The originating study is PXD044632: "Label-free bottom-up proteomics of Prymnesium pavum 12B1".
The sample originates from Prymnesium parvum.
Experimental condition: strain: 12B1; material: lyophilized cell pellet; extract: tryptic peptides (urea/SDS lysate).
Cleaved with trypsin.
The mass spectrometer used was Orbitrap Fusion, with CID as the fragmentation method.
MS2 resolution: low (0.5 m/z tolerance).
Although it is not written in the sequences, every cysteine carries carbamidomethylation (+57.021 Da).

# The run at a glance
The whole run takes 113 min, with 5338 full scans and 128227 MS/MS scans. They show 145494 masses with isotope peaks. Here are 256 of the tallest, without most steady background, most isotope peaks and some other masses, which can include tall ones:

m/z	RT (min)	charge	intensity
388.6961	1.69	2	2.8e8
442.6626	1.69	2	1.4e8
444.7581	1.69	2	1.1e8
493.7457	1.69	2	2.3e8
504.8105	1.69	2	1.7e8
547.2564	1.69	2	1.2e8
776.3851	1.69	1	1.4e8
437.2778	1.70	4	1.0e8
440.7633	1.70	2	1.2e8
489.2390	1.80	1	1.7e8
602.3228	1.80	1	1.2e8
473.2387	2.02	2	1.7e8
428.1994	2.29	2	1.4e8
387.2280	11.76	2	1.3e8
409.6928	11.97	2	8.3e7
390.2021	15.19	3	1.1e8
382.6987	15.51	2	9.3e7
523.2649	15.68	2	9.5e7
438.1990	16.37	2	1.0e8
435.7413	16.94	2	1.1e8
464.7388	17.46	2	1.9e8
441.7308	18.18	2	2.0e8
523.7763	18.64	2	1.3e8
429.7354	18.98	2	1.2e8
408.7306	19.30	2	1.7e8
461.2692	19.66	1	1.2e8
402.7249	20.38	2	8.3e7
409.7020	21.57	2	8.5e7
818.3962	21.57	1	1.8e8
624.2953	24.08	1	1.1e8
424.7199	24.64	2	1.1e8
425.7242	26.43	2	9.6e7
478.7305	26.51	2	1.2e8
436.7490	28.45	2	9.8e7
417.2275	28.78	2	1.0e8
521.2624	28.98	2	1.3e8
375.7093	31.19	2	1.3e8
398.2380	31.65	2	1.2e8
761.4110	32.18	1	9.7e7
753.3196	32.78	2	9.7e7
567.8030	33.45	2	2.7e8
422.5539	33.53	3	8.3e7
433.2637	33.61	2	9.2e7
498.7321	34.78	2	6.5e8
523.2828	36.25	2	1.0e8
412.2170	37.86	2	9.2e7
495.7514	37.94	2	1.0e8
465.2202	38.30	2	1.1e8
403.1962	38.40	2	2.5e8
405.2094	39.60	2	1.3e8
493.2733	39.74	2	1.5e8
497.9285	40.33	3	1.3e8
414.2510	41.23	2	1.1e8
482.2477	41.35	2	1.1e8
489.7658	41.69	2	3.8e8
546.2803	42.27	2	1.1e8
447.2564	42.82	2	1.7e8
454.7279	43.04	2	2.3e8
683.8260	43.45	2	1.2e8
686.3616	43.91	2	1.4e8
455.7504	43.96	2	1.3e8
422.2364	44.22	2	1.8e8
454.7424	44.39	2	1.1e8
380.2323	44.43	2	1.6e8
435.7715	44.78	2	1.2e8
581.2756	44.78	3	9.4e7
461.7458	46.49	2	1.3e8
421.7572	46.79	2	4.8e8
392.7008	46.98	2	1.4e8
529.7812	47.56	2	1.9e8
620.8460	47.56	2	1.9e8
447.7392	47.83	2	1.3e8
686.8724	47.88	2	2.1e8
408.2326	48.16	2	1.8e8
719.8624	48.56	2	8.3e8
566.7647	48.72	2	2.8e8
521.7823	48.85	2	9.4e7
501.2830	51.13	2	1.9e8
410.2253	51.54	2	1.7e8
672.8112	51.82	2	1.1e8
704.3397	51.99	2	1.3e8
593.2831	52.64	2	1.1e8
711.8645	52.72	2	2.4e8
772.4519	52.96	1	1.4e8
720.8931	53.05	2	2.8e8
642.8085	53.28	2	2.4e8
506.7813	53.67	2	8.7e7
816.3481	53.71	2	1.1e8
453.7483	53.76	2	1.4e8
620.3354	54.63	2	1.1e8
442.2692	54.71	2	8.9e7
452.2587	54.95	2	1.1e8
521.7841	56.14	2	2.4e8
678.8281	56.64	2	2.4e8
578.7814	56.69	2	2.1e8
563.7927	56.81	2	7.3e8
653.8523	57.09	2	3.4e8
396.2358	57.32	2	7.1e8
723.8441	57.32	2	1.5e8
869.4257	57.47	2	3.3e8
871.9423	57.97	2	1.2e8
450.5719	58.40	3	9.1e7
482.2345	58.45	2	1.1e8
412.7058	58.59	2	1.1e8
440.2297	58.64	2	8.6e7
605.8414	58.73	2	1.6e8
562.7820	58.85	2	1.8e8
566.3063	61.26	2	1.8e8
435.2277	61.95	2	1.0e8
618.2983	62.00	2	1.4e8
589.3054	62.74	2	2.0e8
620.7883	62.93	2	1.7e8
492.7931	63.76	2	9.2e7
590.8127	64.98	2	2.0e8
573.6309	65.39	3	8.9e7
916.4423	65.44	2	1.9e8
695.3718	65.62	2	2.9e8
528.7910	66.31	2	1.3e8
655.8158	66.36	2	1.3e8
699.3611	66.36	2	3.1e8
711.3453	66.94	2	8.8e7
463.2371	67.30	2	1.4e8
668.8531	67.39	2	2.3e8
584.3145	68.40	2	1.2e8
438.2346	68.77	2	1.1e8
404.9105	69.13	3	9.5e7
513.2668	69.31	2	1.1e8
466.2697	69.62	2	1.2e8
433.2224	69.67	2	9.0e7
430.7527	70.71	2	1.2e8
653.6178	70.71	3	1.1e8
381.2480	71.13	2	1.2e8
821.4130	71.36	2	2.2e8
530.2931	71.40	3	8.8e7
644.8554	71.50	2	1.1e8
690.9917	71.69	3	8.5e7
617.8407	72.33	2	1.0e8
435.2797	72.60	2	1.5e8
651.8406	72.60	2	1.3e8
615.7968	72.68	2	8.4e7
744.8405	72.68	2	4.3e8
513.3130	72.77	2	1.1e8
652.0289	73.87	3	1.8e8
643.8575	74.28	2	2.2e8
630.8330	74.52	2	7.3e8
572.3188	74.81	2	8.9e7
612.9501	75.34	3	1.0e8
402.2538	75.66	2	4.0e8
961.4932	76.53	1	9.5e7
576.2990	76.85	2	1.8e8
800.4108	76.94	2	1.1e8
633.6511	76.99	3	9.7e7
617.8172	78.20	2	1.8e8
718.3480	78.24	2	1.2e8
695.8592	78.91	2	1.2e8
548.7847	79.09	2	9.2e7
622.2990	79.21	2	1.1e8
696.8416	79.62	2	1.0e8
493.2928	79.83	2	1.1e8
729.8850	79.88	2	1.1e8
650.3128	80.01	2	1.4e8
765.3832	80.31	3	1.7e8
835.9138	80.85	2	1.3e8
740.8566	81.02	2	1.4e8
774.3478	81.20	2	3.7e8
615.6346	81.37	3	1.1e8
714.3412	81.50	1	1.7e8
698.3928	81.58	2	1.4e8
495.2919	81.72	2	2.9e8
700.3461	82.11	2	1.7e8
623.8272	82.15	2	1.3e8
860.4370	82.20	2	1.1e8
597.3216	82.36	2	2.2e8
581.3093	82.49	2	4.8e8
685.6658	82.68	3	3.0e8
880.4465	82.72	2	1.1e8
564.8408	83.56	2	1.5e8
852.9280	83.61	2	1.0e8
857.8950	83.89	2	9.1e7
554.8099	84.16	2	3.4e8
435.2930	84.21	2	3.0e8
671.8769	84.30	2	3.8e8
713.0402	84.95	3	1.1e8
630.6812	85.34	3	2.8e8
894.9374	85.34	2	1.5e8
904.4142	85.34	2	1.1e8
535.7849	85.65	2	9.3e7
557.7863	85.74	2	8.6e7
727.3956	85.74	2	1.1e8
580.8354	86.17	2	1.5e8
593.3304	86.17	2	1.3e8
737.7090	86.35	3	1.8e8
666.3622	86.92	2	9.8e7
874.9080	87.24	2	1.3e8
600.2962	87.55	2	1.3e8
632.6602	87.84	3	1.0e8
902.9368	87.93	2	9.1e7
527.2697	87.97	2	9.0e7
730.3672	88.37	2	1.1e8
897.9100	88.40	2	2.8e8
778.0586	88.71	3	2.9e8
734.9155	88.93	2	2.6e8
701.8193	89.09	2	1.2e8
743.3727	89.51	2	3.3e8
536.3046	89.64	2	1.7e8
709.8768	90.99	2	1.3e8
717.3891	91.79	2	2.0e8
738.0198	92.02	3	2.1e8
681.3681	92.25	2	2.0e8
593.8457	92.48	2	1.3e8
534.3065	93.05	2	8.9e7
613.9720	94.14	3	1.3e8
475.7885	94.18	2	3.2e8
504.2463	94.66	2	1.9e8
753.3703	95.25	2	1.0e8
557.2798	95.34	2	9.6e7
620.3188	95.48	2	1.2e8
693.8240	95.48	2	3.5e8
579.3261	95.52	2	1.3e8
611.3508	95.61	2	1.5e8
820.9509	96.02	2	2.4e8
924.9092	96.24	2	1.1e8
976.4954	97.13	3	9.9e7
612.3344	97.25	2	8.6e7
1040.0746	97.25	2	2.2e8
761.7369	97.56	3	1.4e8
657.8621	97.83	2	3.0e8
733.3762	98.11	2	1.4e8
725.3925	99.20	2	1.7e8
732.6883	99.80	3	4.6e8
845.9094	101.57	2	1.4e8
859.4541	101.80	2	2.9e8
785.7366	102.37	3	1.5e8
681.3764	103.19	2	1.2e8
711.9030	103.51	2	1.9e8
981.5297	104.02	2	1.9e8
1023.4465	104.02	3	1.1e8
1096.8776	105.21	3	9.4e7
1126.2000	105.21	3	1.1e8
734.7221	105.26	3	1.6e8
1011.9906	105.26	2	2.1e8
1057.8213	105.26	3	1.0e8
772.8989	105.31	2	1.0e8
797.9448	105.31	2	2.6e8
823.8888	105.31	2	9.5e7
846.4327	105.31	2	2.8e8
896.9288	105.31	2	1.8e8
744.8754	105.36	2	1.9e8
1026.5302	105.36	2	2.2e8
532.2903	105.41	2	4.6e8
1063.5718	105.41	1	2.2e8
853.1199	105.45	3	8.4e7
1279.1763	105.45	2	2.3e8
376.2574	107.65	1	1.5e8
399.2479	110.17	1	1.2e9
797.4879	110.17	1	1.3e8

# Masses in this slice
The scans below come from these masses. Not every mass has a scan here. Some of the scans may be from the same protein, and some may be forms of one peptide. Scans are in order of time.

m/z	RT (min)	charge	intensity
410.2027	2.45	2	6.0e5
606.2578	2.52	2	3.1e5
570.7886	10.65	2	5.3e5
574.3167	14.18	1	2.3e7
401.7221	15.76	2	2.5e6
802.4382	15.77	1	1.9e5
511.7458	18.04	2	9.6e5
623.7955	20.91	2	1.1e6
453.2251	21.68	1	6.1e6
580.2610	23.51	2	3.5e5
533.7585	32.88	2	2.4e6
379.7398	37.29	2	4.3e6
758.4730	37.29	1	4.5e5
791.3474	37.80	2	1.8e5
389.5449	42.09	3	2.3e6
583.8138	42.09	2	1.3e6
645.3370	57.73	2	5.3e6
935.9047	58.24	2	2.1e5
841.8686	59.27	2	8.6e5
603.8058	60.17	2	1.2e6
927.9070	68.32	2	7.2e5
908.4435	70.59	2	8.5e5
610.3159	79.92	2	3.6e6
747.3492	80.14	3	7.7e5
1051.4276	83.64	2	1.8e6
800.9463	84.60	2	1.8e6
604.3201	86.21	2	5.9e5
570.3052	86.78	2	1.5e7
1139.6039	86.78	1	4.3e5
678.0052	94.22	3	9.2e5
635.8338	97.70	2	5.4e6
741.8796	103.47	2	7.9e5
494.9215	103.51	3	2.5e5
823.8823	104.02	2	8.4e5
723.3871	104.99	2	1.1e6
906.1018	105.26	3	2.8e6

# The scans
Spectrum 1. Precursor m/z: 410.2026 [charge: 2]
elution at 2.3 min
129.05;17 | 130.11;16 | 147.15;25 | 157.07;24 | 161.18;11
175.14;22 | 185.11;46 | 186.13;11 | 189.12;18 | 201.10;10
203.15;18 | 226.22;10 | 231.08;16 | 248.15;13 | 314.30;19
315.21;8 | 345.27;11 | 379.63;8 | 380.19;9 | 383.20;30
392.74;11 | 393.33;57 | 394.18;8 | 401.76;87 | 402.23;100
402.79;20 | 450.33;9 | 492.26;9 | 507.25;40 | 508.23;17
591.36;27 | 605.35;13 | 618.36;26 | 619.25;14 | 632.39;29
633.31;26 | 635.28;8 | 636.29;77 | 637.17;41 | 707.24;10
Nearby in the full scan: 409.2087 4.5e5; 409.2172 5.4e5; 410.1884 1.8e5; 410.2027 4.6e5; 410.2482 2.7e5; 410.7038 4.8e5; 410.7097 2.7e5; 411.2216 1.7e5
Peak assignments: none made
Candidate peptides: not identified

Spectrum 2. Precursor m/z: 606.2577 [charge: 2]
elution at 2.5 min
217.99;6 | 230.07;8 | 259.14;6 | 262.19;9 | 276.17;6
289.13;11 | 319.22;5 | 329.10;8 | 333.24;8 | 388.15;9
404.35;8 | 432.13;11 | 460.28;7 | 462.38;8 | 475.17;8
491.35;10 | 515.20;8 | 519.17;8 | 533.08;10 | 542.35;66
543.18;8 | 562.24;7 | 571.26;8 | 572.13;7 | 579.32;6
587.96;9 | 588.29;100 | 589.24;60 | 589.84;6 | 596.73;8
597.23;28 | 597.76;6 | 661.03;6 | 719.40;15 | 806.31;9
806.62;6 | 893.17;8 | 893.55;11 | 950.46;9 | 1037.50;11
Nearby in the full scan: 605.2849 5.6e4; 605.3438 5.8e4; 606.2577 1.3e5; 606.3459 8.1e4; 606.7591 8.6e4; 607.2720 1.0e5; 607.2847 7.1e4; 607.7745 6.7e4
Peak assignments: 597.23 = parent-H2O^2, 719.40 = y7, 1037.50 = y11 or b12, 893.55 = y9, 533.08 = y5, 806.31 = y8, 388.15 = b5-H2O, 262.19 = y2, 950.46 = b11, 515.20 = y5-H2O, 519.17 = y11^2, 333.24 = y3, 462.38 = y4, 475.17 = b6-H2O, 319.22 = b4
Candidate peptides:
  SSGSSSDAAEASR: very high
Protein: t-SNARE coiled-coil homology domain-containing protein (AB1Y20_023741, A0AB34JH47)

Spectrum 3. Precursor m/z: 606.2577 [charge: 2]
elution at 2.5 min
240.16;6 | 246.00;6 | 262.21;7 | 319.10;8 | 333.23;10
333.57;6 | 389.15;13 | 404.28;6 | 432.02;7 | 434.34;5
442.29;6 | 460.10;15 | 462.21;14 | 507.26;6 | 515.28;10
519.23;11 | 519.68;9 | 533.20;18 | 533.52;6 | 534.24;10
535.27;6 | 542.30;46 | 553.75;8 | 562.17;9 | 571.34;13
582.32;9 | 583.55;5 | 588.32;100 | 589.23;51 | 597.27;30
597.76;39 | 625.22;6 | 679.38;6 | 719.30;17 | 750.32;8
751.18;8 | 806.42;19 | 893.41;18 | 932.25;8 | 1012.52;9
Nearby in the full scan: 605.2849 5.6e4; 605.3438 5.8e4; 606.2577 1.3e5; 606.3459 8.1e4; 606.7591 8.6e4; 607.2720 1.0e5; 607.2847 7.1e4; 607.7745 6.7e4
The same precursor as scan 2 and at about the same time. Shared peaks include that scan's y2, y3, y4, y5, y7, y8, y9 and y11^2.
Peak assignments: 597.27 = parent-H2O^2, 806.42 = y8, 533.20 = y5, 893.41 = y9, 719.30 = y7, 462.21 = y4, 389.15 = b5-NH3, 519.23 = y11^2, 333.23 = y3, 515.28 = y5-H2O, 319.10 = b4, 750.32 = b9, 932.25 = b11-H2O, 553.75 = y12-H2O^2, 262.21 = y2, 679.38 = b8
Candidate peptides:
  SSGSSSDAAEASR: very high
Protein: t-SNARE coiled-coil homology domain-containing protein (AB1Y20_023741, A0AB34JH47)

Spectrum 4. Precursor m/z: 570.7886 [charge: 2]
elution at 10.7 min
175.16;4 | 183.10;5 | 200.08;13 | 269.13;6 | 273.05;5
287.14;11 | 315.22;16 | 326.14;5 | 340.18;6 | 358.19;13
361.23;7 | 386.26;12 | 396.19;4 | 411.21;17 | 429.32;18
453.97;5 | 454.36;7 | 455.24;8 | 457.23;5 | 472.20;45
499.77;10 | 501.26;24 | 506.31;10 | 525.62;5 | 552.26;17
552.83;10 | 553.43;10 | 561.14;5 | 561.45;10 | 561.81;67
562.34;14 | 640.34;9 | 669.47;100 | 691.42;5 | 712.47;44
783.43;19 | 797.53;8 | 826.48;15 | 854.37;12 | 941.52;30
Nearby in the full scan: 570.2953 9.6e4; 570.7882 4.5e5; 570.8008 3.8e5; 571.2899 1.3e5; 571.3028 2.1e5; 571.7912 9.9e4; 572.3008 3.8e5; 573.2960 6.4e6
Peak assignments: 669.47 = y7, 561.81 = parent-H2O^2, 472.20 = b5, 941.52 = y10, 501.26 = y5, 552.26 = b6-NH3, 200.08 = b2, 854.37 = y9, 386.26 = y4-H2O, 287.14 = b3, 640.34 = b7, 455.24 = b5-NH3, 797.53 = y8, 269.13 = b3-H2O, 326.14 = b4-H2O, 183.10 = b2-NH3, 175.16 = y1
Candidate peptides:
  AQSGQPAPSAAR: very high
Protein: Uncharacterized protein (AB1Y20_014765, A0AB34IF53)

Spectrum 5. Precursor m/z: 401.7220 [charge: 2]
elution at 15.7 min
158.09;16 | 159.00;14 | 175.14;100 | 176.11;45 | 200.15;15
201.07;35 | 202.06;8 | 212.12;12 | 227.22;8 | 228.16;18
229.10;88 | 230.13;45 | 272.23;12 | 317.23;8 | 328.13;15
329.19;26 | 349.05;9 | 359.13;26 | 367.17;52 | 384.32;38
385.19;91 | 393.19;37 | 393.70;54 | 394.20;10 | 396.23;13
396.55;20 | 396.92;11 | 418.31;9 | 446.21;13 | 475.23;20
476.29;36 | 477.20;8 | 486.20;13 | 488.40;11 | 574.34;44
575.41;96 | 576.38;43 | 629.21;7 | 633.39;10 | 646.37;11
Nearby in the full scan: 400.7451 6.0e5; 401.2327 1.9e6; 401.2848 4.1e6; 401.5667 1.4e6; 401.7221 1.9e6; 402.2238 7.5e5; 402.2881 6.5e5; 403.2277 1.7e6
Peak assignments: 175.14 = y1, 385.19 = b4, 229.10 = b2, 367.17 = b4-H2O, 574.34 = y6, 201.07 = a2, 475.23 = y5, 228.16 = y2-H2O, 158.09 = y1-NH3, 328.13 = b3, 486.20 = b5, 418.31 = y4, 317.23 = y3
Candidate peptides:
  VEVGTAAR: very high
Protein: DnaJ homologue subfamily C GRV2/DNAJC13 N-terminal domain-containing protein (AB1Y20_002168, A0AB34J864)

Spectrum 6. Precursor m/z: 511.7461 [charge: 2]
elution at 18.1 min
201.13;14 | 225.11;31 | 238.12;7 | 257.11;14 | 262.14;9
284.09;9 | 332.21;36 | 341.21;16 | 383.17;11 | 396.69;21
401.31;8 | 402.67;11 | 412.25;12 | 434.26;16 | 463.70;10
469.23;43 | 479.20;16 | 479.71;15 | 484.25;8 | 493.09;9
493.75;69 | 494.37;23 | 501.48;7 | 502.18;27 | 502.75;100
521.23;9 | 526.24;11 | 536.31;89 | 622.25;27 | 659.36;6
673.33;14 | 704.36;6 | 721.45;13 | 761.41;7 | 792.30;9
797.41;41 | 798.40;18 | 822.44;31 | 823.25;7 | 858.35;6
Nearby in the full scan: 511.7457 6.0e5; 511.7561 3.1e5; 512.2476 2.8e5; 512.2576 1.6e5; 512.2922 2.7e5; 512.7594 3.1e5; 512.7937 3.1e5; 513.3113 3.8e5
Peak assignments: 502.75 = parent-H2O^2, 536.31 = y5, 469.23 = b5-H2O, 332.21 = y3, 396.69 = y8^2, 341.21 = b4-H2O, 479.20 = y4, 673.33 = b7-H2O, 257.11 = y2-H2O, 721.45 = y7, 526.24 = b6-H2O, 792.30 = y8, 284.09 = b3-H2O, 858.35 = b9-H2O, 704.36 = y7-NH3
Candidate peptides:
  ETAGQGFGQK: very high
Protein: Uncharacterized protein (AB1Y20_014765, A0AB34IF53)

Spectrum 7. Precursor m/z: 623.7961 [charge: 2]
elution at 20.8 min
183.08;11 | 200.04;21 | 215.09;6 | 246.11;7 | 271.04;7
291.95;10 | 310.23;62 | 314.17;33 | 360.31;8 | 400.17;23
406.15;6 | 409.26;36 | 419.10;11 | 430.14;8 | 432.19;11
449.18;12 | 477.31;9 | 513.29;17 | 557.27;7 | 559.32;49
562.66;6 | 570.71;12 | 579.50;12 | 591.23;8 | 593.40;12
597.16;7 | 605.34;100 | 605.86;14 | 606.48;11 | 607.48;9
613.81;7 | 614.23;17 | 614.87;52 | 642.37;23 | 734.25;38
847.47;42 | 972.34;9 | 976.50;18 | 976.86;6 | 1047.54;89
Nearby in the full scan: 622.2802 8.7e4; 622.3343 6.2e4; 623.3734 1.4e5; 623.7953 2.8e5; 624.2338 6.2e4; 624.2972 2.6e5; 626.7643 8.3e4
Peak assignments: 605.34 = y7, 1047.54 = y11, 614.87 = parent-H2O^2, 847.47 = y9, 734.25 = y8, 400.17 = b4, 642.37 = b6, 200.04 = b2, 976.50 = y10, 513.29 = b5, 579.50 = y12-H2O^2, 183.08 = b2-NH3, 972.34 = b10, 271.04 = b3
Candidate peptides:
  AQAELEGEGSGAK: very high
Protein: t-SNARE coiled-coil homology domain-containing protein (AB1Y20_023741, A0AB34JH47)

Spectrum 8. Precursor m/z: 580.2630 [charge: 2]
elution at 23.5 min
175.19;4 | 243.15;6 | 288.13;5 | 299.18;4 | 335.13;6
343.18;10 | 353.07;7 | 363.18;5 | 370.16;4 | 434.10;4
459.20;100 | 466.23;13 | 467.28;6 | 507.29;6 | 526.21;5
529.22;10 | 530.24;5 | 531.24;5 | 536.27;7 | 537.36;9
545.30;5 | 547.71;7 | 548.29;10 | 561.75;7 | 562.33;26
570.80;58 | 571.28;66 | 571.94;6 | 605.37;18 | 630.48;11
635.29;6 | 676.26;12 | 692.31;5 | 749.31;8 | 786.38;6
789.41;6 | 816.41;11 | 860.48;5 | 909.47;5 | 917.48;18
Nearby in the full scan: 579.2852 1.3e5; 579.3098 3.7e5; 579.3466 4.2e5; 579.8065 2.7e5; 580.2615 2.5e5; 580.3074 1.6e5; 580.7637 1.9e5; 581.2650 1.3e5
Peak assignments: 459.20 = y9^2, 571.28 = parent-H2O^2, 917.48 = y9, 548.29 = y4, 749.31 = y7, 243.15 = b2, 507.29 = b6-H2O, 635.29 = y5, 692.31 = y6, 175.19 = y1
Candidate peptides:
  ELPAGGSDEER: very high
Protein: Fimbrin (AB1Y20_021657, A0AB34JL97)

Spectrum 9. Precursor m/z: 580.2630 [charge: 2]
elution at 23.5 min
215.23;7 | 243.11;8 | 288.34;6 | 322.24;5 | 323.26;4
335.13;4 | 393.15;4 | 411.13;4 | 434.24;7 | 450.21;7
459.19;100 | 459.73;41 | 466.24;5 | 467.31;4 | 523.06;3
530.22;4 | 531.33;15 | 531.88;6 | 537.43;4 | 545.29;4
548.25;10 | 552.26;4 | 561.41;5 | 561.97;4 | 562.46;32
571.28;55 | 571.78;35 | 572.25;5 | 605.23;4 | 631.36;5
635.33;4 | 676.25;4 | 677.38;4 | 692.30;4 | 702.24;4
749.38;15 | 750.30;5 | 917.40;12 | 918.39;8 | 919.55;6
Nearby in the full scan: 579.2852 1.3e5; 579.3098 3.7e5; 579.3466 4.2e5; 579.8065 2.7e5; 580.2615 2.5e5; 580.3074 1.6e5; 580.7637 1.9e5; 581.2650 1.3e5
Same precursor as scan 8 and at about the same time. The peaks in common include scan 8's b2, y4, y5, y6, y7, y9 and y9^2.
Peak assignments: 459.19 = y9^2, 571.28 = parent-H2O^2, 531.33 = y4-NH3, 749.38 = y7, 917.40 = y9, 548.25 = y4, 918.39 = y9+i, 243.11 = b2, 215.23 = a2, 322.24 = b3-H2O, 750.30 = y7+i, 692.30 = y6, 393.15 = b4-H2O, 635.33 = y5, 530.22 = y4-H2O
Candidate peptides:
  ELPAGGSDEER: very high
Protein: Fimbrin (AB1Y20_021657, A0AB34JL97)

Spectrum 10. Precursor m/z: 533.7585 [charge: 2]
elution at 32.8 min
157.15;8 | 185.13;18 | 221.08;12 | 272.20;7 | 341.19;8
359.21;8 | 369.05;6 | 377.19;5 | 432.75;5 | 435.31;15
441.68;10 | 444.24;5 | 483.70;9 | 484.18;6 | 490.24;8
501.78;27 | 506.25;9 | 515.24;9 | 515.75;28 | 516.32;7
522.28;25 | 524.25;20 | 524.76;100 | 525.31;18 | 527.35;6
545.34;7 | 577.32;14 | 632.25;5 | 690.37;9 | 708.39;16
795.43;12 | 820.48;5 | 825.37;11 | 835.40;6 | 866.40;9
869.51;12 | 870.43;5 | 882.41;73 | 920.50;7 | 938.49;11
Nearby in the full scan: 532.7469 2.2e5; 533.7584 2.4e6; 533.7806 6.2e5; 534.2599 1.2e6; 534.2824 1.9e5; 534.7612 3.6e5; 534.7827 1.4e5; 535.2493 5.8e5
Peak assignments: 524.76 = parent-H2O^2, 577.32 = y5, 221.08 = a2, 506.25 = y4, 690.37 = y6, 157.15 = y1-H2O, 490.24 = b4, 359.21 = b3-H2O, 377.19 = b3
Candidate peptides:
  FTQIASDER: high
Protein: NADPH:adrenodoxin oxidoreductase, mitochondrial (AB1Y20_017249, A0AB34JMJ3)

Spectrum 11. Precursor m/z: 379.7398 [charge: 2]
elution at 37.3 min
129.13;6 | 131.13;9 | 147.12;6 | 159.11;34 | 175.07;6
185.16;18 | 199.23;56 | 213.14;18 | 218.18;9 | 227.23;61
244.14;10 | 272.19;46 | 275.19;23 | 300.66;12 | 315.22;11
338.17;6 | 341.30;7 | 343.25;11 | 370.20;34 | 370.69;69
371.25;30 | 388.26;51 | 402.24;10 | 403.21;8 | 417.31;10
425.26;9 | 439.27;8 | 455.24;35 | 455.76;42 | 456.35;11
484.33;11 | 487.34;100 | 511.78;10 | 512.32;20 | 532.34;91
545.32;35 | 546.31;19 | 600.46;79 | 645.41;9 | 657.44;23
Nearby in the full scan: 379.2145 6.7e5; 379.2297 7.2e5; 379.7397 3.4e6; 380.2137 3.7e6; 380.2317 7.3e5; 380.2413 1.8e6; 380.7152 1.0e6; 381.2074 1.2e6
Peak assignments: 487.34 = y5, 600.46 = y6, 370.69 = parent-H2O^2, 388.26 = y4, 272.19 = b3, 159.11 = b2, 275.19 = y3, 657.44 = y7, 300.66 = y6^2, 343.25 = a4, 484.33 = b5, 244.14 = a3, 131.13 = a2, 218.18 = y2, 129.13 = y1-H2O, 147.12 = y1
Candidate peptides:
  TGLVIGAK: very high
Protein: Opine dehydrogenase domain-containing protein (AB1Y20_015147, A0AB34K0I1)

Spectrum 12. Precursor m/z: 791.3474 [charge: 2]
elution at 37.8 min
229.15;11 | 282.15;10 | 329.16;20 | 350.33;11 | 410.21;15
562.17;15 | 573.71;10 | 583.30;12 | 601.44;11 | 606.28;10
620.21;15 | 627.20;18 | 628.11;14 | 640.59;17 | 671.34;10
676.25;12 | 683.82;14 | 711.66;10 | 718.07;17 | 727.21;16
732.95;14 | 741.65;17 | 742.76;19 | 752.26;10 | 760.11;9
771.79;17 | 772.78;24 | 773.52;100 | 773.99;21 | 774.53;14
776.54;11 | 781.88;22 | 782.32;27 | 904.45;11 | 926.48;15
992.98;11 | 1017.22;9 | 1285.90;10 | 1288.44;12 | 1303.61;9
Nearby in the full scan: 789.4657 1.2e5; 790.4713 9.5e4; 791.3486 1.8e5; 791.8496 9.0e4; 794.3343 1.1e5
Peak assignments: 782.32 = parent-H2O^2, 329.16 = b4-H2O, 926.48 = y8, 1288.44 = b13-H2O
Candidate peptides:
  SAMGATHSFAESETR: low
Protein: Fimbrin (AB1Y20_021657, A0AB34JL97), if the peptide is right

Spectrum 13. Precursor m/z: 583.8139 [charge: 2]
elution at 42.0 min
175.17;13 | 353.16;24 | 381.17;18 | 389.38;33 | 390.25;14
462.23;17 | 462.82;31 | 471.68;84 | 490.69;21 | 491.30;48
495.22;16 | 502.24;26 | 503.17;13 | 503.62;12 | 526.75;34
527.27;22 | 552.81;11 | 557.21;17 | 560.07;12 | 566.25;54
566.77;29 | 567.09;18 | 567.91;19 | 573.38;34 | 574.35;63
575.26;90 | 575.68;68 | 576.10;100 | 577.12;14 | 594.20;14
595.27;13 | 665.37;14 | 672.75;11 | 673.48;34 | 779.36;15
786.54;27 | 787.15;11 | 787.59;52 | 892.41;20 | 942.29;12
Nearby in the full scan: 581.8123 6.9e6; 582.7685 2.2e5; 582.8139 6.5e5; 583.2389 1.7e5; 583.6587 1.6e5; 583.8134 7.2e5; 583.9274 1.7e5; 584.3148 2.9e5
Peak assignments: 575.26 = parent-H2O^2, 526.75 = y10^2, 573.38 = y5, 389.38 = y3, 786.54 = y7, 502.24 = y4, 353.16 = a4, 381.17 = b4, 462.23 = y8^2, 495.22 = b5, 665.37 = b7, 594.20 = b6, 175.17 = y1
Candidate peptides:
  DAGHNVAILTR: very high
Protein: Opine dehydrogenase domain-containing protein (AB1Y20_015147, A0AB34K0I1)

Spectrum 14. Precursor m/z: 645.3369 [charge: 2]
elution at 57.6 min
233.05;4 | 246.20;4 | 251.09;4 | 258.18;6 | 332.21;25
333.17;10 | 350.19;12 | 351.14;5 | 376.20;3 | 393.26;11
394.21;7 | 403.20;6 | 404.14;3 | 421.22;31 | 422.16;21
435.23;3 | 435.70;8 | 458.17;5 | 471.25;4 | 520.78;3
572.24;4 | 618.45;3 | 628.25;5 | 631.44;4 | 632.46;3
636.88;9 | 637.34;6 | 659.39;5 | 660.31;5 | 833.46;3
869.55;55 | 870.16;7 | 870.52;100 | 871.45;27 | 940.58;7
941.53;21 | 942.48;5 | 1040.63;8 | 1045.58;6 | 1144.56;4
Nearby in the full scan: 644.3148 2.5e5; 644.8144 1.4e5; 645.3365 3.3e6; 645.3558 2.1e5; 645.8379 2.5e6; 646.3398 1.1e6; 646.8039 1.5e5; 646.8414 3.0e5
Peak assignments: 869.55 = y8, 421.22 = b4, 332.21 = b3-H2O, 350.19 = b3, 393.26 = a4, 435.70 = y8^2, 940.58 = y9, 403.20 = b4-H2O, 659.39 = y6, 458.17 = y4, 233.05 = b2-H2O, 251.09 = b2, 572.24 = y5, 631.44 = b6, 246.20 = y2
Candidate peptides:
  YSVAPISNPDVK: very high
Protein: DnaJ homologue subfamily C GRV2/DNAJC13 N-terminal domain-containing protein (AB1Y20_002168, A0AB34J864)

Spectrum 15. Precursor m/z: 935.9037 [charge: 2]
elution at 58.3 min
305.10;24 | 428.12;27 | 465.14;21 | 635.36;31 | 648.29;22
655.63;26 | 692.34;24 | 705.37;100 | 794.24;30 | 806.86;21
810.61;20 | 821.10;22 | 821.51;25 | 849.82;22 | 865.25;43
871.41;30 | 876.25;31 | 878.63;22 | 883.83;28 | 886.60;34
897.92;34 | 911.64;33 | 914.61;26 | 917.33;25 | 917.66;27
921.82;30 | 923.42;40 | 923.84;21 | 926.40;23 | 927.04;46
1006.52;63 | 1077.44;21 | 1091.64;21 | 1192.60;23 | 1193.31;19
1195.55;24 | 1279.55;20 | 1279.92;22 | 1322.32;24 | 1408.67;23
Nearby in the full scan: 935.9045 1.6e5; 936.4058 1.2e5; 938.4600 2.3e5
Peak assignments: 705.37 = y6, 1006.52 = y9, 927.04 = parent-H2O^2, 865.25 = b8, 886.60 = y16^2, 794.24 = b7, 917.33 = y8-H2O, 1322.32 = b13, 1408.67 = y13, 1192.60 = y11, 648.29 = y5, 1077.44 = y10, 1279.55 = y12
Candidate peptides:
  VEYAESDAADDGVIM[+15.9949]NR: very high
Protein: Uncharacterized protein (AB1Y20_014765, A0AB34IF53)

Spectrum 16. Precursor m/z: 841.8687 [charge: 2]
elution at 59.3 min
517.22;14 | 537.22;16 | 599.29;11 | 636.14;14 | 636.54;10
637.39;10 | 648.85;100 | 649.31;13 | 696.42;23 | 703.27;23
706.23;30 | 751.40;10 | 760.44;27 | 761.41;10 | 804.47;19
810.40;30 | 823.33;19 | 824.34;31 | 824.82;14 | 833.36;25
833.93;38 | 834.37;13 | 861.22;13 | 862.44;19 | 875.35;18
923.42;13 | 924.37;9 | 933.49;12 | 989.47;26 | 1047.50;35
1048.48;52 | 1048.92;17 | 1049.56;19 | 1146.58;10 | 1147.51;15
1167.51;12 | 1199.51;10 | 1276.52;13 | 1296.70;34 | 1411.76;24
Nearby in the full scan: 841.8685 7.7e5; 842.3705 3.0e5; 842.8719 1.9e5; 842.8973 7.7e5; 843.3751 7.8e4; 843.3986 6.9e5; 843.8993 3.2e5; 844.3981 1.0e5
Peak assignments: 1047.50 = y9, 760.44 = y6, 537.22 = b4, 517.22 = y4, 636.14 = b5, 1276.52 = b11-H2O, 923.42 = b8, 861.22 = y7, 751.40 = b6, 1146.58 = y10, 761.41 = y6+i, 924.37 = b8+i
Candidate peptides:
  DYEEVDATNEQLEK: very high
Protein: Trafficking protein particle complex subunit (AB1Y20_013982, A0AB34IFQ5)

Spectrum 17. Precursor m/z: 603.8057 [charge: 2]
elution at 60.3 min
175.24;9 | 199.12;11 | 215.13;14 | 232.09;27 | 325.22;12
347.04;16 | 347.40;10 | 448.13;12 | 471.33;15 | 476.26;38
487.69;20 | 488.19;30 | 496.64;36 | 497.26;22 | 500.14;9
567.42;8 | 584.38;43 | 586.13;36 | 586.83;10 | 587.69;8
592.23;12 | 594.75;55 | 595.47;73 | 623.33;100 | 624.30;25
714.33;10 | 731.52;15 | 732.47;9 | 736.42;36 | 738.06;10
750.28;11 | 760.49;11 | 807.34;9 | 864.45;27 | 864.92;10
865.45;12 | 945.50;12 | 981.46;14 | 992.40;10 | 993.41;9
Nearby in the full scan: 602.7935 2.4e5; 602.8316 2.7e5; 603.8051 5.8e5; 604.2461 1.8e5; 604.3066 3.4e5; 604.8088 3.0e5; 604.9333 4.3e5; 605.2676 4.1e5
Peak assignments: 623.33 = y5, 594.75 = parent-H2O^2, 584.38 = b5, 476.26 = y4, 736.42 = y6, 496.64 = y8^2, 864.45 = y7, 232.09 = y2, 624.30 = y5+i, 471.33 = b4, 731.52 = b6, 215.13 = b2, 325.22 = b3-H2O, 992.40 = y8, 714.33 = b6-NH3, 175.24 = y1, 732.47 = b6+i, 567.42 = b5-NH3
Candidate peptides:
  LTQQLFEDGR: very high
Protein: Nudix hydrolase domain-containing protein (AB1Y20_000081, A0AB34K7Y6)

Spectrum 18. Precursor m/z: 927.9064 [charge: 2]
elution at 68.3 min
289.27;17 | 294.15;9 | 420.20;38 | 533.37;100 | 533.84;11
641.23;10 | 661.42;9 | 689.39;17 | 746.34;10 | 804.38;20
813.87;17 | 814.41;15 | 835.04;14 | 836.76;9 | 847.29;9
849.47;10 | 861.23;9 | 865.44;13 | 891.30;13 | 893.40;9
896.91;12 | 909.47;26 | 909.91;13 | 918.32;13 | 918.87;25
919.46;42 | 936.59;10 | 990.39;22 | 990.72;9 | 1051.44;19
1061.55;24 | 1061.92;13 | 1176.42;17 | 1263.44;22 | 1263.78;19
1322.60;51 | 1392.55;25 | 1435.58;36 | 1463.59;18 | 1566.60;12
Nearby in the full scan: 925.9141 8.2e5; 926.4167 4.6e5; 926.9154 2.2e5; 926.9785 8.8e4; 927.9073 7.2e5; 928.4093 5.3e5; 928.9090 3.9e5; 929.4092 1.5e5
Relative to scan 15, the neutral mass is about 15.99 Da lighter. Shared peaks include scan 15's b8 and b13. Shifted by that mass: scan 15's y6 to 689.39, y9 to 990.39, y10 to 1061.55, y11 to 1176.42, y12 to 1263.44.
Peak assignments: 533.37 = y4, 1322.60 = b13, 919.46 = y8, 420.20 = y3, 1435.58 = b14, 1392.55 = y13, 918.87 = parent-H2O^2, 1061.55 = y10, 1263.44 = y12, 990.39 = y9, 804.38 = y7, 1051.44 = b10, 1463.59 = y14, 689.39 = y6, 813.87 = y15^2, 1176.42 = y11, 289.27 = y2, 918.32 = b9-H2O, 865.44 = b8, 1566.60 = b15, 936.59 = b9, 847.29 = b8-H2O, 661.42 = b6-H2O
Candidate peptides:
  VEYAESDAADDGVIMNR: very high
Protein: Uncharacterized protein (AB1Y20_014765, A0AB34IF53)

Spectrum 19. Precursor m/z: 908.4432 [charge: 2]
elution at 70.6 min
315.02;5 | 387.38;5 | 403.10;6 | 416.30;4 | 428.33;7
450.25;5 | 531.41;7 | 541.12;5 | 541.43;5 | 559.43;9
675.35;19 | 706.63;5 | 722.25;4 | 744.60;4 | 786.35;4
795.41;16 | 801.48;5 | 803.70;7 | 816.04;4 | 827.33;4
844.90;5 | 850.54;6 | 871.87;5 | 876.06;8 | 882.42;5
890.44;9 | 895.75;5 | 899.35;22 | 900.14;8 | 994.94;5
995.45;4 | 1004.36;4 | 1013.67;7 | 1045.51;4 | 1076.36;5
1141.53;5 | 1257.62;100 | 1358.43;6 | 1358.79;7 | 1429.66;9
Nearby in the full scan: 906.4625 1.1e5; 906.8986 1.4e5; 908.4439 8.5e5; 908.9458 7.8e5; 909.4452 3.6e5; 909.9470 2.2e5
Peak assignments: 1257.62 = y12, 675.35 = y7, 795.41 = y15^2, 1429.66 = y14, 559.43 = b5, 1358.79 = y13, 1013.67 = b9, 882.42 = b8-H2O, 541.43 = b5-H2O, 1141.53 = b10, 387.38 = b3, 1045.51 = y10, 995.45 = b9-H2O, 416.30 = y4
Candidate peptides:
  ILCATPDELQGSDVAAR: very high
Protein: NADPH:adrenodoxin oxidoreductase, mitochondrial (AB1Y20_017249, A0AB34JMJ3)

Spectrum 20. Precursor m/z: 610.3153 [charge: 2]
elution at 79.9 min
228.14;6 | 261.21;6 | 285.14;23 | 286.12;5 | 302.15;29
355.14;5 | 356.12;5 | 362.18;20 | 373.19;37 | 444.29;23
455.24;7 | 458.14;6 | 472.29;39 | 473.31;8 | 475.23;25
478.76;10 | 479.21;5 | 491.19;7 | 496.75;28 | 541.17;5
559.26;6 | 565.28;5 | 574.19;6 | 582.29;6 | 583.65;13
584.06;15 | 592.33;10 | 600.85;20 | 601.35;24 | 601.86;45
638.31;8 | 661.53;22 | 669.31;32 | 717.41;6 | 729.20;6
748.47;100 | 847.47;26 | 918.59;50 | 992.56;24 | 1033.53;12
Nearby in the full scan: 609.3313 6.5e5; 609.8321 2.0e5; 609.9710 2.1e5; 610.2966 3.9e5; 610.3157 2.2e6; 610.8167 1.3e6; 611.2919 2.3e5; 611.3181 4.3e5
Peak assignments: 748.47 = y7, 918.59 = y9, 472.29 = b4, 373.19 = b3, 302.15 = b2, 847.47 = y8, 475.23 = y4, 601.35 = parent-H2O^2, 444.29 = a4, 285.14 = b2-NH3, 661.53 = y6, 362.18 = y3, 1033.53 = y10, 473.31 = b4+i, 455.24 = b4-NH3, 717.41 = a7, 261.21 = y2, 559.26 = b5, 355.14 = b3-H2O, 541.17 = b5-H2O
Candidate peptides:
  WDAVSSVLTNK: very high
Protein: Opine dehydrogenase domain-containing protein (AB1Y20_015147, A0AB34K0I1)

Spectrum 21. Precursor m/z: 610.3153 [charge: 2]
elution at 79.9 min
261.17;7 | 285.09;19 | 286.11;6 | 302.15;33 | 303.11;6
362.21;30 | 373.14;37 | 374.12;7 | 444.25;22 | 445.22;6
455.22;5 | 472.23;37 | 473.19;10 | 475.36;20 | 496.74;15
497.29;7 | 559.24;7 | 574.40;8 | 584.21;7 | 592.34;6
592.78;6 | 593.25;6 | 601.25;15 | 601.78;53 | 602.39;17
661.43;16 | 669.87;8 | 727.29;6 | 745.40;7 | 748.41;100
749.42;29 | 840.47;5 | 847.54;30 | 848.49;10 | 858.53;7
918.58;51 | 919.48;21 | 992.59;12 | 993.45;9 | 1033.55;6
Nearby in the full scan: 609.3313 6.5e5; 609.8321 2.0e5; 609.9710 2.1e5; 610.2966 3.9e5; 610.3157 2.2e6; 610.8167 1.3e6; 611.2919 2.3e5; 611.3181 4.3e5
Same precursor as scan 20 and at about the same time. Recurring here: that scan's y2, y3, y4, y6, y7, y8, y9 and y10.
Peak assignments: 748.41 = y7, 601.78 = parent-H2O^2, 918.58 = y9, 373.14 = b3, 472.23 = b4, 302.15 = b2, 847.54 = y8, 362.21 = y3, 749.42 = y7+i, 444.25 = a4, 919.48 = y9+i, 475.36 = y4, 285.09 = b2-NH3, 661.43 = y6, 473.19 = b4+i, 848.49 = y8+i, 574.40 = y5, 559.24 = b5, 858.53 = b8, 374.12 = b3+i, 745.40 = b7, 261.17 = y2, 727.29 = b7-H2O, 1033.55 = y10, 840.47 = b8-H2O, 455.22 = b4-NH3
Candidate peptides:
  WDAVSSVLTNK: very high
Protein: Opine dehydrogenase domain-containing protein (AB1Y20_015147, A0AB34K0I1)

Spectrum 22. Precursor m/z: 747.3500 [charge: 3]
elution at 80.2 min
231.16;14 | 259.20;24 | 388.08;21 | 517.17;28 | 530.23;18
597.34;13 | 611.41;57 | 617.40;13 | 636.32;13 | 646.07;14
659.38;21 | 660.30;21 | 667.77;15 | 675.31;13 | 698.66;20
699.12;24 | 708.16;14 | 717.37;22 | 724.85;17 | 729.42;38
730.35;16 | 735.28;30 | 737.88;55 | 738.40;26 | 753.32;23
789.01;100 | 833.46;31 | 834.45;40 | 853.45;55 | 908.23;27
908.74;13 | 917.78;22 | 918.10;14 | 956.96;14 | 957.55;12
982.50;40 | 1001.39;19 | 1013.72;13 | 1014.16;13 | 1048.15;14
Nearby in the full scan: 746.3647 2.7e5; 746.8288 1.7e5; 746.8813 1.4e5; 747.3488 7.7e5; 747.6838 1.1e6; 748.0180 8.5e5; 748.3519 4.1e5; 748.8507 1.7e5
Peak assignments: 789.01 = y15^2, 611.41 = y11^2, 853.45 = y16^2, 982.50 = y18^2, 735.28 = b6, 517.17 = b4-H2O, 259.20 = b2-H2O, 753.32 = y14^2, 917.78 = y17^2, 717.37 = b6-H2O, 388.08 = b3-H2O, 1001.39 = b9-H2O, 724.85 = y13^2, 667.77 = y12^2, 708.16 = y5, 636.32 = a5
Candidate peptides:
  EFEEEAGNIGSQAGIEEFKR: high
Protein: Nudix hydrolase domain-containing protein (AB1Y20_000081, A0AB34K7Y6)

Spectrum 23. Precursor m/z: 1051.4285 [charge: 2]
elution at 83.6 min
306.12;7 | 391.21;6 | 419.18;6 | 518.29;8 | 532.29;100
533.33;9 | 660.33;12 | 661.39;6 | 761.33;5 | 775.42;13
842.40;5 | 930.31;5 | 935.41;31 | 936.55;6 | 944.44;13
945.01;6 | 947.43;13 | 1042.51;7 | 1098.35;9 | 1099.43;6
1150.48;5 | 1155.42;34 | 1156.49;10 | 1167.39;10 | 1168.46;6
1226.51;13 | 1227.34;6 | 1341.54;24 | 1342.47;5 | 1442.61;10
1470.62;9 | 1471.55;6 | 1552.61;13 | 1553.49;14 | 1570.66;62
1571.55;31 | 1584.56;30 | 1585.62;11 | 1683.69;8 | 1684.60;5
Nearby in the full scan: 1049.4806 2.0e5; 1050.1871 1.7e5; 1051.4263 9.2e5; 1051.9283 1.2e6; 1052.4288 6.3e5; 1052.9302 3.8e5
Peak assignments: 532.29 = y4, 1570.66 = b15, 1155.42 = y10, 935.41 = y8, 1571.55 = b15+i, 1584.56 = y14, 1341.54 = y12, 1553.49 = b15-H2O+i, 1552.61 = b15-H2O, 944.44 = y17^2, 1226.51 = y11, 775.42 = y7, 947.43 = b9, 660.33 = y6, 1585.62 = y14+i, 1442.61 = b13, 1167.39 = b11, 1156.49 = y10+i, 1098.35 = y9, 1470.62 = y13, 533.33 = y4+i, 518.29 = b5, 1683.69 = y15, 306.12 = y2, 1042.51 = parent-H2O^2, 391.21 = a4, 1227.34 = y11+i, 936.55 = y8+i, 1168.46 = b11+i, 419.18 = b4, 1099.43 = y9+i, 661.39 = y6+i, 761.33 = b7, 1342.47 = y12+i, 1684.60 = y15+i, 1150.48 = b11-NH3, 930.31 = b9-NH3, 842.40 = y15^2
Candidate peptides:
  DVGFVNEDAGYCDGAPEMR: very high
Protein: Opine dehydrogenase domain-containing protein (AB1Y20_015147, A0AB34K0I1)

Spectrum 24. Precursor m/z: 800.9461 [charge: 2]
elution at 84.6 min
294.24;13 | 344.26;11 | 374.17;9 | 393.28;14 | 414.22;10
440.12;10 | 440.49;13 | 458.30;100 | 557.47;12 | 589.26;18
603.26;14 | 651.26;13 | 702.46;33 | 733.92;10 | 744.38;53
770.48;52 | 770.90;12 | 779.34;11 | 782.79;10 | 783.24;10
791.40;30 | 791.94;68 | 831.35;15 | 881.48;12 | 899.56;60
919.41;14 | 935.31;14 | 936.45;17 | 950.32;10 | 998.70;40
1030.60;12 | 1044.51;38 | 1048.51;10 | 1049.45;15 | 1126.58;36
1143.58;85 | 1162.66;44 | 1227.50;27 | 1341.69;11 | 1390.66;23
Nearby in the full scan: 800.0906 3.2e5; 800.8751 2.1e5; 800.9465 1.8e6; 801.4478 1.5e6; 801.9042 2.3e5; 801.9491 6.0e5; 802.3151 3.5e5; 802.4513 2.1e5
Peak assignments: 458.30 = y4, 1143.58 = b11, 791.94 = parent-H2O^2, 899.56 = y9, 744.38 = y14^2, 770.48 = y8, 998.70 = y10, 1044.51 = b10, 1126.58 = y11, 702.46 = b6, 1390.66 = y13, 831.35 = b7, 603.26 = b5, 557.47 = y5, 881.48 = y9-H2O, 1341.69 = b13, 344.26 = y3-NH3, 374.17 = b3
Candidate peptides:
  IPYTQVEGGVVPTLK: very high
Protein: Opine dehydrogenase domain-containing protein (AB1Y20_015147, A0AB34K0I1)

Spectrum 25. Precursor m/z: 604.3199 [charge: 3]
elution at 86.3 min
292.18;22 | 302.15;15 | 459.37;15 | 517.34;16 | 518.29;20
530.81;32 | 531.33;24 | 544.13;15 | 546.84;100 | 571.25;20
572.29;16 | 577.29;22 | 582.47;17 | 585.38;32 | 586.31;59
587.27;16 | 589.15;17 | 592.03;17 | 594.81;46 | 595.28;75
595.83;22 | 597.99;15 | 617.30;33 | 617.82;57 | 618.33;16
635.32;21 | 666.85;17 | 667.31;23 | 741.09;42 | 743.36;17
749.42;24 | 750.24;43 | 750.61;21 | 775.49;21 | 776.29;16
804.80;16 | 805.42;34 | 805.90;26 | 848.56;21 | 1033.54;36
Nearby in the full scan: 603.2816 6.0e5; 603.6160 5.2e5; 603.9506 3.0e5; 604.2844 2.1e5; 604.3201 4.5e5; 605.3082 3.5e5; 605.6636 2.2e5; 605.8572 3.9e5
Peak assignments: none made
Candidate peptides: no confident match

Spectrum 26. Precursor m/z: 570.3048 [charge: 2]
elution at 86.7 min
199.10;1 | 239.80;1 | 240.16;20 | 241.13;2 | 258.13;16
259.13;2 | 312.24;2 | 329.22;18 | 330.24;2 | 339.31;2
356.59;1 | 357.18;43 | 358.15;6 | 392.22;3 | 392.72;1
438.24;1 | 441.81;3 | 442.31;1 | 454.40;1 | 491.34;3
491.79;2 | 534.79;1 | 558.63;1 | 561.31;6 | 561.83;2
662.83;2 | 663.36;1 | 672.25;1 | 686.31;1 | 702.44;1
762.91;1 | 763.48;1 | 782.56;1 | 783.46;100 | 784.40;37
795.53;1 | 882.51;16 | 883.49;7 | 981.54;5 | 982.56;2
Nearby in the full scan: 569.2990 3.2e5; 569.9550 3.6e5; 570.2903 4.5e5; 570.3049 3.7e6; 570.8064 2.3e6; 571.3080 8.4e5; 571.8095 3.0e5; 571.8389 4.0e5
Peak assignments: 783.46 = y7, 357.18 = b4, 784.40 = y7+i, 240.16 = b3-H2O, 329.22 = a4, 258.13 = b3, 882.51 = y8, 883.49 = y8+i, 358.15 = b4+i, 561.31 = parent-H2O^2, 981.54 = y9, 491.34 = y9^2, 441.81 = y8^2, 392.22 = y7^2, 982.56 = y9+i, 438.24 = y4
Candidate peptides:
  ASVVPTFSFGK: very high
Protein: HU family DNA-binding protein (AB1Y20_022423, A0AB34JIY6)

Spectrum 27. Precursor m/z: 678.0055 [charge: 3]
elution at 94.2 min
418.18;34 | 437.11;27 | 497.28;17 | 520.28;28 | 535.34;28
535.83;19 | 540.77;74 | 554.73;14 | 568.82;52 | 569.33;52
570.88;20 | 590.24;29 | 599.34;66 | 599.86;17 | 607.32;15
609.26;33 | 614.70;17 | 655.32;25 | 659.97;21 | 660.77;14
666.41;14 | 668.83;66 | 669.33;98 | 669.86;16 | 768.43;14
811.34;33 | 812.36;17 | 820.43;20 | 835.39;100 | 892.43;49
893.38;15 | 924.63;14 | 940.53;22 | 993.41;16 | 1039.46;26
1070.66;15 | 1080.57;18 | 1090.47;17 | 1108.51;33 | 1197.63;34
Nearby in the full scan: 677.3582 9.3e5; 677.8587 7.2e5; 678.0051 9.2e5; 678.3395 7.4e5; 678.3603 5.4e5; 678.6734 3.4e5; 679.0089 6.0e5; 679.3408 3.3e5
Peak assignments: 835.39 = y7, 599.34 = b11^2, 892.43 = y8, 418.18 = y7^2, 1197.63 = b11, 609.26 = y5, 1108.51 = y10, 811.34 = b7, 590.24 = b11-H2O^2, 520.28 = b9^2, 437.11 = y3, 1039.46 = b9, 570.88 = b10^2, 1090.47 = y10-H2O, 812.36 = b7+i, 497.28 = y9^2, 993.41 = y9, 893.38 = y8+i, 924.63 = b8, 554.73 = y10^2
Candidate peptides:
  LLHSFNVLDTGPETAFDR: high
Protein: histidine kinase (AB1Y20_010543, A0AB34JSY6)

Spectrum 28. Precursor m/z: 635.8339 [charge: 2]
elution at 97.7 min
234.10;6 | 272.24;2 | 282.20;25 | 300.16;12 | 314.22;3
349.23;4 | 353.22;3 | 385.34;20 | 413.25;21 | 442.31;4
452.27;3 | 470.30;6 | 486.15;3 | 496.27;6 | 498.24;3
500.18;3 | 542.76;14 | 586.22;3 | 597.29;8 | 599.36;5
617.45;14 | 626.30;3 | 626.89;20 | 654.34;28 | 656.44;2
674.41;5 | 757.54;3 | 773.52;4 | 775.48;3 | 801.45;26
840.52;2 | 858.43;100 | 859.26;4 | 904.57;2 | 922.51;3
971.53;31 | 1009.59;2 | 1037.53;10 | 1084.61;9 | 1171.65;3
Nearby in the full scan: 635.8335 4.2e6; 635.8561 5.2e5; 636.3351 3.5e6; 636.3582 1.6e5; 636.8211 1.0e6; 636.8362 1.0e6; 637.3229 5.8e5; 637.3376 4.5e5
Peak assignments: 858.43 = y8, 971.53 = y9, 654.34 = y6, 801.45 = y7, 282.20 = b3-H2O, 413.25 = b4, 626.89 = parent-H2O^2, 385.34 = a4, 542.76 = y10^2, 617.45 = b6, 300.16 = b3, 1037.53 = b10, 1084.61 = y10, 597.29 = y5, 470.30 = b5, 234.10 = y2, 496.27 = y4, 674.41 = b7, 599.36 = b6-H2O, 349.23 = y3, 442.31 = a5, 859.26 = y8+i, 452.27 = b5-H2O, 1171.65 = y11, 757.54 = b8-H2O, 775.48 = b8, 922.51 = b9, 904.57 = b9-H2O, 272.24 = a3, 656.44 = b7-H2O, 840.52 = y8-H2O, 1009.59 = a10
Candidate peptides:
  VSLIGFGTFDSK: very high
Protein: HU family DNA-binding protein (AB1Y20_022423, A0AB34JIY6)

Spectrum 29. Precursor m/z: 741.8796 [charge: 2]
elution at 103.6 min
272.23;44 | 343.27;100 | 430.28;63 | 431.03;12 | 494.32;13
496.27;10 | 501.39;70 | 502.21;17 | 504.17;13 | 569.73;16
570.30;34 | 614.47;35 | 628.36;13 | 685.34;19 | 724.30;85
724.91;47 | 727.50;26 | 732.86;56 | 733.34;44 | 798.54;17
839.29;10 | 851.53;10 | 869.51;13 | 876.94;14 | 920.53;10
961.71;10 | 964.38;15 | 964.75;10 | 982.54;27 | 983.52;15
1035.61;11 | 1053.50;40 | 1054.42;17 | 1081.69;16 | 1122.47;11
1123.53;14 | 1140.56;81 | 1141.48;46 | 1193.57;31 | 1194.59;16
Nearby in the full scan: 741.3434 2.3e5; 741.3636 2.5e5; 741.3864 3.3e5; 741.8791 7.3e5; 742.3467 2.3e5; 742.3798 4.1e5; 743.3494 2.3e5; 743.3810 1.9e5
Peak assignments: 343.27 = y3, 1140.56 = b11, 501.39 = y5, 430.28 = y4, 732.86 = parent-H2O^2, 1141.48 = b11+i, 272.23 = y2, 1053.50 = b10, 614.47 = y6, 1193.57 = b12-H2O, 982.54 = b9, 727.50 = y7, 685.34 = b6, 1054.42 = b10+i, 798.54 = y8, 502.21 = y5+i, 1194.59 = b12-H2O+i, 983.52 = b9+i, 869.51 = b8, 494.32 = a5, 504.17 = b5-H2O, 1035.61 = b10-H2O, 961.71 = y9, 851.53 = b8-H2O
Candidate peptides:
  SFTDAYALLASAPR: very high
Protein: Regulator of microtubule dynamics protein 1 (AB1Y20_005479, A0AB34J655)

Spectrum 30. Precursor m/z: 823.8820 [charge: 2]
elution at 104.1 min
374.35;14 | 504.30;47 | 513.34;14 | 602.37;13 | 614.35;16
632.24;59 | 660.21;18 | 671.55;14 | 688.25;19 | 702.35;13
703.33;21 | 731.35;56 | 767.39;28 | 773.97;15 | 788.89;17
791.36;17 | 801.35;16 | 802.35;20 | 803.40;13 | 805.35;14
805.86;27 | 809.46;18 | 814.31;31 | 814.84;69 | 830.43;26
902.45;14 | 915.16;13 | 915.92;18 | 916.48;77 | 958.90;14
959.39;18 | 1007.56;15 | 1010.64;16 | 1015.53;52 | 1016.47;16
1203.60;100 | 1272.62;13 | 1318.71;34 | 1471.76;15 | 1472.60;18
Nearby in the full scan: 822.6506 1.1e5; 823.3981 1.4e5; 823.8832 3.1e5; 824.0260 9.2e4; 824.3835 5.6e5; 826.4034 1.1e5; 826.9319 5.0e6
Peak assignments: 1203.60 = y10, 916.48 = b9, 814.84 = parent-H2O^2, 632.24 = y5, 731.35 = y6, 1015.53 = b10, 504.30 = y4, 1318.71 = y11, 767.39 = y14^2, 830.43 = y7, 703.33 = y12^2, 688.25 = b7, 660.21 = y11^2 or a7, 959.39 = y8, 1472.60 = b14, 614.35 = y5-H2O, 1016.47 = b10+i, 513.34 = a6, 1272.62 = b12, 602.37 = y10^2
Candidate peptides:
  [+42.0106]-AGASDPFEVVQEEAR: very high
Protein: t-SNARE coiled-coil homology domain-containing protein (AB1Y20_023741, A0AB34JH47)

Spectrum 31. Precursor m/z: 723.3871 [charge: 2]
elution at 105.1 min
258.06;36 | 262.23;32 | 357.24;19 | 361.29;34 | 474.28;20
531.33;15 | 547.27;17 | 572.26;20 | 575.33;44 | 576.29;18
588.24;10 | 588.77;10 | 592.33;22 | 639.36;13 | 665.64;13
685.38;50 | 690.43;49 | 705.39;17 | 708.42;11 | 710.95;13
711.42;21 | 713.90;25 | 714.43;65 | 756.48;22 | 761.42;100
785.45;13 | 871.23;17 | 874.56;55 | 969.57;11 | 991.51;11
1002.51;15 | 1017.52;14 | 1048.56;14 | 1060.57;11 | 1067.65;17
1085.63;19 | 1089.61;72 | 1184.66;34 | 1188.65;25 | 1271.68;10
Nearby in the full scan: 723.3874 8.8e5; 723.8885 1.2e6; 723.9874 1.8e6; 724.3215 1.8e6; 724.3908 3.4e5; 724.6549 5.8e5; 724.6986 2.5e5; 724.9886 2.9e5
Peak assignments: 761.42 = y7, 1089.61 = y10, 714.43 = parent-H2O^2, 874.56 = y8, 685.38 = b6, 690.43 = y6, 575.33 = y5, 258.06 = b2, 1184.66 = b11, 361.29 = y3, 262.23 = y2, 1188.65 = y11, 756.48 = b7, 474.28 = y4, 572.26 = b5, 1085.63 = b10, 357.24 = b3, 576.29 = y5+i, 1067.65 = b10-H2O, 1002.51 = y9, 1271.68 = b12
Candidate peptides:
  AWVSQLADTLVSR: very high
Protein: Nudix hydrolase domain-containing protein (AB1Y20_000081, A0AB34K7Y6)

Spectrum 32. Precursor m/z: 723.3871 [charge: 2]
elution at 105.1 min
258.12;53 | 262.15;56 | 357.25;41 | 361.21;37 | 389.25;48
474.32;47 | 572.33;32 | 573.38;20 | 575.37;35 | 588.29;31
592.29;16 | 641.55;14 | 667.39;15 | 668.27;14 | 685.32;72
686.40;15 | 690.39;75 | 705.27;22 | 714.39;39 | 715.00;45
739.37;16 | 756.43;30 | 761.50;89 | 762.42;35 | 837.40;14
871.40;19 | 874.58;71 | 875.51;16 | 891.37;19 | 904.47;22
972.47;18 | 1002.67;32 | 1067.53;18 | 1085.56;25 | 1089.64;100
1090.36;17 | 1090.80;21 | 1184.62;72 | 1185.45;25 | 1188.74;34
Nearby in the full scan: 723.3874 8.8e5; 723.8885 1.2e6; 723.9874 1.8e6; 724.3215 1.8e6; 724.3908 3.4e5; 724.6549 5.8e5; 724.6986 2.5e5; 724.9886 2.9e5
Same precursor as scan 31 and at about the same time. Shared peaks include scan 31's y4, y5, y6, y7, y8, y9, y10 and y11.
Peak assignments: 1089.64 = y10, 761.50 = y7, 690.39 = y6, 1184.62 = b11, 685.32 = b6, 874.58 = y8, 262.15 = y2, 258.12 = b2, 474.32 = y4, 357.25 = b3, 714.39 = parent-H2O^2, 361.21 = y3, 575.37 = y5, 762.42 = y7+i, 1188.74 = y11, 1002.67 = y9, 572.33 = b5, 756.43 = b7, 1185.45 = b11+i, 1085.56 = b10, 871.40 = b8, 972.47 = b9, 1067.53 = b10-H2O, 739.37 = b7-NH3, 875.51 = y8+i, 667.39 = b6-H2O, 686.40 = b6+i
Candidate peptides:
  AWVSQLADTLVSR: very high
Protein: Nudix hydrolase domain-containing protein (AB1Y20_000081, A0AB34K7Y6)

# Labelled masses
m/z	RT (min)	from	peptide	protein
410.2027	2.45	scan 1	no label	-
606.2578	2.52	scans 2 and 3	SSGSSSDAAEASR	t-SNARE coiled-coil homology domain-containing protein (A0AB34JH47)
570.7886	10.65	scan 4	AQSGQPAPSAAR	Uncharacterized protein (A0AB34IF53)
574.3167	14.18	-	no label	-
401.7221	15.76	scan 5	VEVGTAAR	DnaJ homologue subfamily C GRV2/DNAJC13 N-terminal domain-containing protein (A0AB34J864)
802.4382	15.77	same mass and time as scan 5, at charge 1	VEVGTAAR	DnaJ homologue subfamily C GRV2/DNAJC13 N-terminal domain-containing protein (A0AB34J864)
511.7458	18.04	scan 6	ETAGQGFGQK	Uncharacterized protein (A0AB34IF53)
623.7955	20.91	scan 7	AQAELEGEGSGAK	t-SNARE coiled-coil homology domain-containing protein (A0AB34JH47)
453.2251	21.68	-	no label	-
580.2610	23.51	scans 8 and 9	ELPAGGSDEER	Fimbrin (A0AB34JL97)
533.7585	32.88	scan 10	FTQIASDER	NADPH:adrenodoxin oxidoreductase, mitochondrial (A0AB34JMJ3)
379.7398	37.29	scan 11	TGLVIGAK	Opine dehydrogenase domain-containing protein (A0AB34K0I1)
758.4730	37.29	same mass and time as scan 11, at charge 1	TGLVIGAK	Opine dehydrogenase domain-containing protein (A0AB34K0I1)
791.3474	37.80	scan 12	SAMGATHSFAESETR (uncertain)	Fimbrin (A0AB34JL97), if the peptide is right
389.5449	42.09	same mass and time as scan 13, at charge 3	DAGHNVAILTR	Opine dehydrogenase domain-containing protein (A0AB34K0I1)
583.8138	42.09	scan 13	DAGHNVAILTR	Opine dehydrogenase domain-containing protein (A0AB34K0I1)
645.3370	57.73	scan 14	YSVAPISNPDVK	DnaJ homologue subfamily C GRV2/DNAJC13 N-terminal domain-containing protein (A0AB34J864)
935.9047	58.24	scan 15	VEYAESDAADDGVIM[+15.9949]NR	Uncharacterized protein (A0AB34IF53)
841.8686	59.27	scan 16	DYEEVDATNEQLEK	Trafficking protein particle complex subunit (A0AB34IFQ5)
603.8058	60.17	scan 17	LTQQLFEDGR	Nudix hydrolase domain-containing protein (A0AB34K7Y6)
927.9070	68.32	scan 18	VEYAESDAADDGVIMNR	Uncharacterized protein (A0AB34IF53)
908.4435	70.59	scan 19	ILCATPDELQGSDVAAR	NADPH:adrenodoxin oxidoreductase, mitochondrial (A0AB34JMJ3)
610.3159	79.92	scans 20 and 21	WDAVSSVLTNK	Opine dehydrogenase domain-containing protein (A0AB34K0I1)
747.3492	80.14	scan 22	EFEEEAGNIGSQAGIEEFKR	Nudix hydrolase domain-containing protein (A0AB34K7Y6)
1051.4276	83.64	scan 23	DVGFVNEDAGYCDGAPEMR	Opine dehydrogenase domain-containing protein (A0AB34K0I1)
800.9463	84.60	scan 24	IPYTQVEGGVVPTLK	Opine dehydrogenase domain-containing protein (A0AB34K0I1)
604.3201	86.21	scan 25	no label	-
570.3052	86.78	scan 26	ASVVPTFSFGK	HU family DNA-binding protein (A0AB34JIY6)
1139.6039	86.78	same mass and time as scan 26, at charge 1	ASVVPTFSFGK	HU family DNA-binding protein (A0AB34JIY6)
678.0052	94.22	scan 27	LLHSFNVLDTGPETAFDR	histidine kinase (A0AB34JSY6)
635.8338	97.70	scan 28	VSLIGFGTFDSK	HU family DNA-binding protein (A0AB34JIY6)
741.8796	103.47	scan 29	SFTDAYALLASAPR	Regulator of microtubule dynamics protein 1 (A0AB34J655)
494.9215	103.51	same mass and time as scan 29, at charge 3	SFTDAYALLASAPR	Regulator of microtubule dynamics protein 1 (A0AB34J655)
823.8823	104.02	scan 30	[+42.0106]-AGASDPFEVVQEEAR	t-SNARE coiled-coil homology domain-containing protein (A0AB34JH47)
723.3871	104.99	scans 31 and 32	AWVSQLADTLVSR	Nudix hydrolase domain-containing protein (A0AB34K7Y6)
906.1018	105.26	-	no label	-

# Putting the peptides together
- Scans 2, 3, 7 and 30: 3 peptides of t-SNARE coiled-coil homology domain-containing protein (AB1Y20_023741, A0AB34JH47). These scans cover residues 2-16, 34-46 and 103-115 of its 259 residues.
- Scans 4, 6, 15 and 18: 3 peptides of Uncharacterized protein (AB1Y20_014765, A0AB34IF53). These scans cover residues 44-53, 99-110 and 232-248 of its 261 residues.
- Scans 5 and 14: 2 peptides of DnaJ homologue subfamily C GRV2/DNAJC13 N-terminal domain-containing protein (AB1Y20_002168, A0AB34J864). These scans cover residues 54-65 and 148-155 of its 176 residues.
- Scans 10 and 19: 2 peptides of NADPH:adrenodoxin oxidoreductase, mitochondrial (AB1Y20_017249, A0AB34JMJ3). These scans cover residues 71-79 and 176-192 of its 471 residues.
- Scans 11, 13, 20, 21, 23 and 24: 5 peptides of Opine dehydrogenase domain-containing protein (AB1Y20_015147, A0AB34K0I1). These scans cover residues 21-31, 40-58, 149-156, 287-297 and 304-318 of its 404 residues.
- Scans 17, 22, 31 and 32: 3 peptides of Nudix hydrolase domain-containing protein (AB1Y20_000081, A0AB34K7Y6). These scans cover residues 164-193 and 258-270 of its 531 residues.
- Scans 26 and 28: 2 peptides of HU family DNA-binding protein (AB1Y20_022423, A0AB34JIY6). These scans cover residues 86-97 and 117-127 of its 146 residues.